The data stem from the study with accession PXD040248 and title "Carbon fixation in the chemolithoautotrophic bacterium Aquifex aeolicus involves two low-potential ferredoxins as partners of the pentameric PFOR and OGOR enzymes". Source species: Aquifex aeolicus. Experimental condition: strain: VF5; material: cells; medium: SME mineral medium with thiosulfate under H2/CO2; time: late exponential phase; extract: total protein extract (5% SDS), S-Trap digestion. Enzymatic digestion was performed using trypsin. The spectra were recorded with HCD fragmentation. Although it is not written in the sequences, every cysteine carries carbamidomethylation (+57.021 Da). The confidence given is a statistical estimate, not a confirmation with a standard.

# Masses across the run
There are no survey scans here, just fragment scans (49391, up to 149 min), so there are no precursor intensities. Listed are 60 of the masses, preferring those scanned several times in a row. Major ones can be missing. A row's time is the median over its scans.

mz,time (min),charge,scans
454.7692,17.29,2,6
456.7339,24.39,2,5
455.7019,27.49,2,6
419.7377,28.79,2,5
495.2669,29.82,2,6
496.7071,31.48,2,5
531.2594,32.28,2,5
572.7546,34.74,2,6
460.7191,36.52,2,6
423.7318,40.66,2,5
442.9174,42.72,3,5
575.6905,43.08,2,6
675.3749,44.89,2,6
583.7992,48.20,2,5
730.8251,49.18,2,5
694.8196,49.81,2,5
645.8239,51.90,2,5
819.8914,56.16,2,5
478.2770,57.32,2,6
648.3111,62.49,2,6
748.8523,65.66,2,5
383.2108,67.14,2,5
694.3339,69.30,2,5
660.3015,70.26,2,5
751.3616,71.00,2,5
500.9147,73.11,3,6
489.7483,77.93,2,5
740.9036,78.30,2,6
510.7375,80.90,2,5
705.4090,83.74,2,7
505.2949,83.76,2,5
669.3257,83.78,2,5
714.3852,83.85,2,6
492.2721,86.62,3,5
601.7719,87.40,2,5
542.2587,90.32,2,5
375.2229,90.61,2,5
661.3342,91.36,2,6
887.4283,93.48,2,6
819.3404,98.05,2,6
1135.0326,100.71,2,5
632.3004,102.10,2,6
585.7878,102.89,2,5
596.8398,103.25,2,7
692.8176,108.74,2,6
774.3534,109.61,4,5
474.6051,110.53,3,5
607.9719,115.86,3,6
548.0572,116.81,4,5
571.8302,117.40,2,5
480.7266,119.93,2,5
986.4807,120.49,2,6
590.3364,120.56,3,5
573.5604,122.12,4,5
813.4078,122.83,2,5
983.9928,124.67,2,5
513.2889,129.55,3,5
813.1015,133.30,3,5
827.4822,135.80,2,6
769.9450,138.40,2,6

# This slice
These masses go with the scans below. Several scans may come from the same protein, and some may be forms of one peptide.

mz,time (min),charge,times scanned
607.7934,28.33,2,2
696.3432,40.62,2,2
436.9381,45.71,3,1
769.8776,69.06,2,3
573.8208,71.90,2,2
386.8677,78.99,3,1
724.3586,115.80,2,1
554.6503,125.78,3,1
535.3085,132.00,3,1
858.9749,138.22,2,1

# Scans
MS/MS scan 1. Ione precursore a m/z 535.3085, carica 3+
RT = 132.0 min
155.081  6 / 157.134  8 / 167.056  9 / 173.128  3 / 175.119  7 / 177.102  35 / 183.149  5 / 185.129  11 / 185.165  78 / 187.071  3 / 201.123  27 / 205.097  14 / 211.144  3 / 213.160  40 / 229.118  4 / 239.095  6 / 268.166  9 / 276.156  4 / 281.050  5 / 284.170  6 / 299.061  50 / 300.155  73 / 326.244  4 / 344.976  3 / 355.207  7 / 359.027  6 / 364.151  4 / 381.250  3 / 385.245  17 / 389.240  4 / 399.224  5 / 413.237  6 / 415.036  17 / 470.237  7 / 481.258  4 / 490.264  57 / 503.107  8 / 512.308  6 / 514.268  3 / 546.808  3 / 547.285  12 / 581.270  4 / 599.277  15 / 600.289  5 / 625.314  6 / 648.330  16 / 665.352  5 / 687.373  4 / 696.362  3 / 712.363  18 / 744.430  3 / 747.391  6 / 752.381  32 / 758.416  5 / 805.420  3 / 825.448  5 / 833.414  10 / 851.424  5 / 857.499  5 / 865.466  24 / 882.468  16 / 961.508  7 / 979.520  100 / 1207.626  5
Assignments:
284.17  y2 +HK
355.21  y3 +A
470.24  y4 +D
599.28  y5 +E
712.36  y6 +I
825.45  y7 +L
882.47  y8 +G
979.52  y9 +P
490.26  y9^2+
546.81  y10^2+ +I
1207.63  y11 +D
213.16  b2 +LV
326.24  b3 +I
512.31  b5 +AD
581.27  y5-H2O
961.51  y9-H2O
481.26  y9-H2O^2+
687.37  y13-H2O^2+
185.17  a2
155.08  PG internal
157.13  IA-CO internal
183.15  IP-CO internal
185.13  IA internal
187.07  AD internal
201.12  DI-CO internal
211.14  IP internal
229.12  DI internal
268.17  IPG internal
300.16  IAD internal
381.25  IPGL internal
399.22  VIAD internal
413.24  IADI internal
Proposed peptides:
  LVIADIPGLIEDAHK, firm
Source protein: GTPase Obg (obg, O67849)

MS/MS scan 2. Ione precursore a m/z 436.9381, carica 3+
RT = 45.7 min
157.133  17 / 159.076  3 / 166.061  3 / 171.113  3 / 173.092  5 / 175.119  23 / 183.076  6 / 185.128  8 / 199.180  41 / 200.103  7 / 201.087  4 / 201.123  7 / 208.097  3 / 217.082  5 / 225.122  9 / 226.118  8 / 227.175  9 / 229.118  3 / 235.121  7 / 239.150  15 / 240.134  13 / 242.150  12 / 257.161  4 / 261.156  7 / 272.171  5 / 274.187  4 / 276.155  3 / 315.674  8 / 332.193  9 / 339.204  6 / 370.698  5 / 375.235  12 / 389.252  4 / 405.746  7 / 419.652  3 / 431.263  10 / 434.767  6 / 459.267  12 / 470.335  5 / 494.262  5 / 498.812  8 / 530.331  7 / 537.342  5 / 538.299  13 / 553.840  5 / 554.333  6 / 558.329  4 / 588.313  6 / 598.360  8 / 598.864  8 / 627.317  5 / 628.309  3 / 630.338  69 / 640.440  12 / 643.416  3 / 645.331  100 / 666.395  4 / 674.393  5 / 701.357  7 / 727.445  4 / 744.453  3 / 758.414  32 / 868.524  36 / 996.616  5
Assignments:
261.16  y2 +NK
332.19  y3 +A
431.26  y4 +V
530.33  y5 +V
643.42  y6 +I
868.52  y8 +PQ
434.77  y8^2+
996.62  y9 +K
498.81  y9^2+
598.36  y11^2+ +AQ
185.13  b2 +LA
666.40  b6
554.33  y10-NH3^2+
157.13  a2
598.86  y11^2+ M+1
Proposed peptides:
  LAQKPQIVVANK, firm
Source protein: GTPase Obg (obg, O67849)

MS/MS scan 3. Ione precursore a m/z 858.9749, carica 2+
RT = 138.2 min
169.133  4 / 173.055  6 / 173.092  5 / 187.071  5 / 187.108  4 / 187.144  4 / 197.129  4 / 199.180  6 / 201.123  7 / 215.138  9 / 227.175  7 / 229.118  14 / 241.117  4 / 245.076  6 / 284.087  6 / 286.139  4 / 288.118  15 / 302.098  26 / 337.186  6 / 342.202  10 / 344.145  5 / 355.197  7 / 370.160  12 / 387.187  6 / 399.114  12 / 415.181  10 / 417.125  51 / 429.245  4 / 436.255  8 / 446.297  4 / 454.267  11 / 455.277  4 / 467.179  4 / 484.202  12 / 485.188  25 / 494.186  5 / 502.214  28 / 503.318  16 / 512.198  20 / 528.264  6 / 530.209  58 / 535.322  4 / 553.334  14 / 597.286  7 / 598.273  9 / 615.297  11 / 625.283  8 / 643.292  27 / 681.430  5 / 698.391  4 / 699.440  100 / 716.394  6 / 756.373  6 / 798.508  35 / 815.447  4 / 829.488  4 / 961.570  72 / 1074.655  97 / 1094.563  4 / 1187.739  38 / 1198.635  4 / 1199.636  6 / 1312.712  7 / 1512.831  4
Assignments:
446.30  y4
503.32  y5 +G
699.44  y7 +PV
798.51  y8 +V
961.57  y9 +Y
1074.66  y10 +I
1187.74  y11 +I
173.06  b2 +DG
302.10  b3 +E
417.13  b4 +D
530.21  b5 +L
643.29  b6 +I
756.37  b7 +I
681.43  y7-H2O
284.09  b3-H2O
399.11  b4-H2O
512.20  b5-H2O
625.28  b6-H2O
502.21  a5
615.30  a6
169.13  VP-CO internal
187.07  GE internal
197.13  VP internal
199.18  LI-CO internal
201.12  TV internal
227.18  LI internal
229.12  DL internal
245.08  ED internal
342.20  DLI internal
355.20  PVGT internal
415.18  GEDL internal
454.27  PVGTV internal
553.33  PVGTVV internal
Proposed peptides:
  DGEDLIIYVPVGTVVK, firm
Source protein: GTPase Obg (obg, O67849)

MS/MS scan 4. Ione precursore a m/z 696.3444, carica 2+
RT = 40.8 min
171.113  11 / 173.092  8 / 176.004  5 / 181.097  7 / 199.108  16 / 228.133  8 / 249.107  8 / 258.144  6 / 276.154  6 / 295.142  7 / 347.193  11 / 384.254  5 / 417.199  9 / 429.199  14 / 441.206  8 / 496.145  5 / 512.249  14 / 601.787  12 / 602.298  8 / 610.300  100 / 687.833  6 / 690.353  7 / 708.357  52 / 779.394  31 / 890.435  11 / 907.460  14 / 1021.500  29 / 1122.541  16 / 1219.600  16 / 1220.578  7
Assignments:
276.15  y2 +EK
347.19  y3 +A
708.36  y6 +PTY
779.39  y7 +A
907.46  y8 +Q
1021.50  y9 +N
1122.54  y10 +T
1219.60  y11 +P
610.30  y11^2+
173.09  b2 +AT
258.14  y2-H2O
690.35  y6-H2O
890.44  y8-NH3
601.79  y11-NH3^2+
687.83  prec-NH3^2+
171.11  TP-CO internal
181.10  TP-H2O internal
199.11  TP internal
512.25  PTNQA internal
Proposed peptides:
  ATPTNQAPTYAEK, firm
Source protein: GTPase Obg (obg, O67849)

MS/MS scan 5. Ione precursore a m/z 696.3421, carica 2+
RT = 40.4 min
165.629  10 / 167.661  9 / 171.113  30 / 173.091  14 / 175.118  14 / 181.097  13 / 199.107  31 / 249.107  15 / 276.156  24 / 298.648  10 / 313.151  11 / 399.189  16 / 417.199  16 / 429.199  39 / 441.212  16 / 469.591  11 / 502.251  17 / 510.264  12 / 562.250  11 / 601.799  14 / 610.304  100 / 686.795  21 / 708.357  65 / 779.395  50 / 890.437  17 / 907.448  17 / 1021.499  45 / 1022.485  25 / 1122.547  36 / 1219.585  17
Same precursor as scan 4 and at about the same time. The peaks in common include scan 4's y2, y6, y7, y8, y9, y10, y11 and y11^2+.
Assignments:
276.16  y2 +EK
510.26  y4 +YA
708.36  y6 +PT
779.40  y7 +A
907.45  y8 +Q
1021.50  y9 +N
1122.55  y10 +T
1219.59  y11 +P
610.30  y11^2+
173.09  b2 +AT
890.44  y8-NH3
502.25  y9-H2O^2+
171.11  TP-CO internal
181.10  TP-H2O internal
199.11  TP internal
313.15  PTN internal
441.21  PTNQ internal
562.25  PTYAE internal
Proposed peptides:
  ATPTNQAPTYAEK, firm
Source protein: GTPase Obg (obg, O67849)

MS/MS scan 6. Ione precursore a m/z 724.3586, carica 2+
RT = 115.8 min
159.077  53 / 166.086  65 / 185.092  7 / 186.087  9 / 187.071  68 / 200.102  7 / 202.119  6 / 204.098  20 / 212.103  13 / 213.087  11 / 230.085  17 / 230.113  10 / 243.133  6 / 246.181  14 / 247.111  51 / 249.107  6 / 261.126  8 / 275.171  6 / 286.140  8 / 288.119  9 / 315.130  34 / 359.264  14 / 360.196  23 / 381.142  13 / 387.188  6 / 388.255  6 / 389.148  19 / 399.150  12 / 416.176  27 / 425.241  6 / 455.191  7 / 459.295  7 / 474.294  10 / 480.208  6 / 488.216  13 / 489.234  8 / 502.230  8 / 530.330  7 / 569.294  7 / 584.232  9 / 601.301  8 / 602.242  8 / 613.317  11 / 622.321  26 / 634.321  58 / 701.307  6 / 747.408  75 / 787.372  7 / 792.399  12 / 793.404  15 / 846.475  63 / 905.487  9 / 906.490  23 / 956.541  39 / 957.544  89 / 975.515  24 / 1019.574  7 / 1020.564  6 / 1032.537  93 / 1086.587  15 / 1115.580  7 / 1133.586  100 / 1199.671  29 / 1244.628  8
Assignments:
246.18  y2 +VK
359.26  y3 +L
474.29  y4 +D
634.32  y5 +C
747.41  y6 +I
846.48  y7 +V
975.52  y8 +E
1032.54  y9 +G
1133.59  y10 +T
187.07  b2 +DA
315.13  b3 +Q
416.18  b4 +T
602.24  b6 +GE
701.31  b7 +V
1115.58  y10-H2O
1244.63  y11-NH3
622.32  y11-H2O^2+
399.15  b4-NH3
455.19  b5-H2O
584.23  b6-H2O
159.08  a2
200.10  AQ internal
202.12  QT-CO internal
212.10  QT-H2O internal
230.11  QT internal
286.14  GEV internal
288.12  TGE internal
387.19  TGEV internal
389.15  ICD internal
488.22  VICD internal
502.23  EVIC internal
Proposed peptides:
  DAQTGEVICDLVK, firm
Source protein: GTPase Obg (obg, O67849)
Apparently also in the isolation window: VM[Oxidation]LEPSEIAALGAK, charge 2, m/z 722.89; its peaks: b2 247.11, y3 275.17, b3 360.20, y4 388.26, y5 459.30, b4 489.23, y6 530.33, y10 956.54

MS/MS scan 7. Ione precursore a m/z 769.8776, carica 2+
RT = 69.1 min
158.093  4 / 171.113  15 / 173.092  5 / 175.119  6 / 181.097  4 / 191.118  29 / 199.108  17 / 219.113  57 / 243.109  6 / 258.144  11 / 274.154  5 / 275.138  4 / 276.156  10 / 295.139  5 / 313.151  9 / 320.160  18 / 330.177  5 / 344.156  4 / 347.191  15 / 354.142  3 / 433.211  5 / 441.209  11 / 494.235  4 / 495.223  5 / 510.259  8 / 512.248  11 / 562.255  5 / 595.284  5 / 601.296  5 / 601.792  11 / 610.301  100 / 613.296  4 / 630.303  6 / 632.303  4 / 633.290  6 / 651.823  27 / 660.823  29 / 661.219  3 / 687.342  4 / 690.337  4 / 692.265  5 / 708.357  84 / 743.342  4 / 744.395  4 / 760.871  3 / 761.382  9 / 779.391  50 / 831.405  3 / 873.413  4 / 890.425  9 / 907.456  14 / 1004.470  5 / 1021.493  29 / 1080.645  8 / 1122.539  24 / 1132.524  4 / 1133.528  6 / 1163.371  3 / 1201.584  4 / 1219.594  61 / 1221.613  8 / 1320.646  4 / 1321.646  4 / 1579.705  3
Compared with scan 4, the neutral mass is about 147.07 Da heavier. The peaks in common include that scan's y3, y6, y7, y8, y9, y10, y11 and y11^2+. Moved by the same mass: scan 4's b2 to 320.16 (b3 here).
Assignments:
276.16  y2 +EK
347.19  y3 +A
510.26  y4 +Y
708.36  y6 +PT
779.39  y7 +A
907.46  y8 +Q
1021.49  y9 +N
1122.54  y10 +T
1219.59  y11 +P
610.30  y11^2+
1320.65  y12 +T
660.82  y12^2+
219.11  b2 +FA
320.16  b3 +T
632.30  b6 +PTN
831.41  b8 +QA
258.14  y2-H2O
690.34  y6-H2O
761.38  y7-H2O
890.43  y8-NH3
1004.47  y9-NH3
1201.58  y11-H2O
601.30  y11-H2O^2+
601.79  y11-NH3^2+
651.82  y12-H2O^2+
687.34  y13-H2O^2+
743.34  b7-NH3
191.12  a2
760.87  prec-H2O^2+
171.11  TP-CO internal
173.09  AT internal
181.10  TP-H2O internal
199.11  TP internal
243.11  NQ internal
295.14  PTN-H2O internal
313.15  PTN internal
344.16  TNQ internal
433.21  APTY internal
441.21  PTNQ internal
512.25  PTNQA internal
1321.65  y12 M+1
Proposed peptides:
  FATPTNQAPTYAEK, firm
Source protein: GTPase Obg (obg, O67849)

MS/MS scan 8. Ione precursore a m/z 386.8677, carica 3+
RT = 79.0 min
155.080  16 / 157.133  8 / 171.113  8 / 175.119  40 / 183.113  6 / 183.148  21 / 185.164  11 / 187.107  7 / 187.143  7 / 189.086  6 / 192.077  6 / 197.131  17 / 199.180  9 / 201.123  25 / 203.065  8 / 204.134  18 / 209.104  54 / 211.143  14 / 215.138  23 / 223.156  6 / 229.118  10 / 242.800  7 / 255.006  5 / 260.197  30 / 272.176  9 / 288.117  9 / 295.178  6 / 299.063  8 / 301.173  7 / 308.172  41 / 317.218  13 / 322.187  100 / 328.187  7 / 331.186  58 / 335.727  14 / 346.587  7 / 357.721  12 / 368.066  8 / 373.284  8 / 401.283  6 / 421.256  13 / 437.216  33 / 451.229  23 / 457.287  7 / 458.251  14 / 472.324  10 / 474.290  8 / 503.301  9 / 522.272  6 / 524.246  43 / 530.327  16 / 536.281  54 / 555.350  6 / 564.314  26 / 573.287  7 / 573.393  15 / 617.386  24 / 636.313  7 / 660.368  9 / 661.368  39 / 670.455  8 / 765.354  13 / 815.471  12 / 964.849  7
Assignments:
175.12  y1 +R
322.19  y2 +F
437.22  y3 +D
524.25  y4 +S
209.10  b2 +AH
308.17  b3 +V
421.26  b4 +I
536.28  b5 +D
328.19  VID internal
Proposed peptides:
  AHVIDVSDFR, firm
Source protein: GTPase Obg (obg, O67849)

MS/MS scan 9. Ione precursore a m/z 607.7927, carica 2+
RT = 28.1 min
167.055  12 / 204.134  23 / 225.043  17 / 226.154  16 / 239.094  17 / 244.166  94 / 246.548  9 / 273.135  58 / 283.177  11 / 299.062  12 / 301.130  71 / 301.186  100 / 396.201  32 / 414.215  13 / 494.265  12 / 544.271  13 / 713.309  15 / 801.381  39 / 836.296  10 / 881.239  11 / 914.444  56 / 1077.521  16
Assignments:
204.13  y2 +GK
301.19  y3 +P
801.38  y8
914.44  y9 +I
1077.52  y10 +Y
301.13  b2 +HY
414.22  b3 +I
283.18  y3-H2O
713.31  y7-NH3
396.20  b3-H2O
273.14  a2
Proposed peptides:
  HYIAQN[Deamidated]GEPGK, firm
Source protein: GTPase Obg (obg, O67849)

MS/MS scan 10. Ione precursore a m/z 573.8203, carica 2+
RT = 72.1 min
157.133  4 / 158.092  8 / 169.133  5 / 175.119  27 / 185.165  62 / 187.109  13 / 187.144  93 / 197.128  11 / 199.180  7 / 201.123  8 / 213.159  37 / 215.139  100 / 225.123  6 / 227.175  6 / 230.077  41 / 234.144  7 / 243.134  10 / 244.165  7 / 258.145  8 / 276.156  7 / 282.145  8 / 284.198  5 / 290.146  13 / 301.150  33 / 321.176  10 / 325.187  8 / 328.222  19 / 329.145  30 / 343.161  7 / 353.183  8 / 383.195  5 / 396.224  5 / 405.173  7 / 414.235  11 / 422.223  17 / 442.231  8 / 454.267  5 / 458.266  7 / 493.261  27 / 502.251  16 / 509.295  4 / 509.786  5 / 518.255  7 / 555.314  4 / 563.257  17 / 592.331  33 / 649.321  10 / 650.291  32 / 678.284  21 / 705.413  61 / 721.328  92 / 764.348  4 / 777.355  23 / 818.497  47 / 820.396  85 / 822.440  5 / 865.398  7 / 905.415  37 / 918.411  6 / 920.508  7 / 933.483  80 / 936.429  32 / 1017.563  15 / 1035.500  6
Assignments:
234.14  y2 +SK
321.18  y3 +S
422.22  y4 +T
493.26  y5 +A
592.33  y6 +V
705.41  y7 +L
818.50  y8 +I
230.08  b3 +GGD
329.15  b4 +V
442.23  b5 +I
555.31  b6 +L
301.15  a4
414.24  a5
284.20  LVA internal
Proposed peptides:
  GGDVILVATSSK, firm
Source protein: GTPase Obg (obg, O67849)
Apparently also in the isolation window: EIGAVCIDDR, charge 2, m/z 574.27; its peaks: y1 175.12, b2 243.13, y2 290.15, y3 405.17, y4 518.26, y5 678.28, y6 777.36, y8 905.42

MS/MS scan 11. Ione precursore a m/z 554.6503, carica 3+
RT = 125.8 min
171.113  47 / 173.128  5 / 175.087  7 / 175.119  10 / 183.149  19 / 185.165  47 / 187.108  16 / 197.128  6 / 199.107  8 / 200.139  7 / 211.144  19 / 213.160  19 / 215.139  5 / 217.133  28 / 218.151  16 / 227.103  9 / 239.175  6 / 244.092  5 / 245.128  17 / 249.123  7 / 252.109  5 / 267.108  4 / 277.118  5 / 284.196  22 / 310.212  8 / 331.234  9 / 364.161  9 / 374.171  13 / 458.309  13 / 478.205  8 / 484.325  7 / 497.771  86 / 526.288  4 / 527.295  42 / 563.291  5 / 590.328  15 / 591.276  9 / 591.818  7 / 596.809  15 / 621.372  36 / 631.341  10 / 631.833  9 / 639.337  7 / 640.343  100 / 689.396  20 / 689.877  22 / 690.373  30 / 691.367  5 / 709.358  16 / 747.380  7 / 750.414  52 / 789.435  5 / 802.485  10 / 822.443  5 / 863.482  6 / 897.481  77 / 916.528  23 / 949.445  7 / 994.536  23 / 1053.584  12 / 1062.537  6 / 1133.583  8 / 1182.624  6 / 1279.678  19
Assignments: no ion series assigned
Proposed peptides: none found

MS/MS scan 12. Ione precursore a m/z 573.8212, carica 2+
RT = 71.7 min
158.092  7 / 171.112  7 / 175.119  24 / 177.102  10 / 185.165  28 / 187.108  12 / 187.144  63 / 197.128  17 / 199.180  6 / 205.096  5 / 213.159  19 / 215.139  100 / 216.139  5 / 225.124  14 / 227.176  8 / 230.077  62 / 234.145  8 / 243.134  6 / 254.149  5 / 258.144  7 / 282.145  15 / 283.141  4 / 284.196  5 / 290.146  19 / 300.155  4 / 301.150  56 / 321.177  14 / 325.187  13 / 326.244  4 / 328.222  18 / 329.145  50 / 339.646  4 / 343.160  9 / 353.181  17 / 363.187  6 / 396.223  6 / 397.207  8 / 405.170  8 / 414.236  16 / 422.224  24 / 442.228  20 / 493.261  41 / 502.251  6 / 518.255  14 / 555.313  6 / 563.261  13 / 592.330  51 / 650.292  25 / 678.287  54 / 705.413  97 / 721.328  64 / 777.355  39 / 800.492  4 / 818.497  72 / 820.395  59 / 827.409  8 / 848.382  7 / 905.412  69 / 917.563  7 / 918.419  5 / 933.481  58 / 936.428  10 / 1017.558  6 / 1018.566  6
The same precursor as scan 10 and at about the same time. Recurring here: scan 10's b6, y2, y3, y4, y5, y6, y7 and y8.
Assignments:
234.15  y2 +SK
321.18  y3 +S
422.22  y4 +T
493.26  y5 +A
592.33  y6 +V
705.41  y7 +L
818.50  y8 +I
917.56  y9 +V
230.08  b3 +GGD
329.15  b4 +V
442.23  b5 +I
555.31  b6 +L
800.49  y8-H2O
301.15  a4
414.24  a5
284.20  LVA internal
326.24  VIL internal
Proposed peptides:
  GGDVILVATSSK, firm
Source protein: GTPase Obg (obg, O67849)
Apparently also in the isolation window: EIGAVCIDDR, charge 2, m/z 574.27; its peaks: y1 175.12, b2 243.13, y2 290.15, b3 300.16, y3 405.17, y4 518.26, y5 678.29, y6 777.36, y8 905.41

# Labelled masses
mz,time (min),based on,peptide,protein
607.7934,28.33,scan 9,HYIAQN[Deamidated]GEPGK,obg
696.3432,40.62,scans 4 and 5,ATPTNQAPTYAEK,obg
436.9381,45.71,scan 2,LAQKPQIVVANK,obg
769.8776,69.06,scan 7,FATPTNQAPTYAEK,obg
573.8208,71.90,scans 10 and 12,GGDVILVATSSK,obg
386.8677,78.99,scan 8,AHVIDVSDFR,obg
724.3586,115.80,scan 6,DAQTGEVICDLVK,obg
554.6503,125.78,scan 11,unknown,-
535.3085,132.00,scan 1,LVIADIPGLIEDAHK,obg
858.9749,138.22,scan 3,DGEDLIIYVPVGTVVK,obg

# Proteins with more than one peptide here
- Scans 1, 2, 3, 4, 5, 6, 7, 8, 9, 10 and 12: 9 peptides of GTPase Obg (obg, O67849). These scans cover residues 43-54, 65-75, 83-111, 131-144, 210-224, 243-252 and 274-285 of its 343 residues.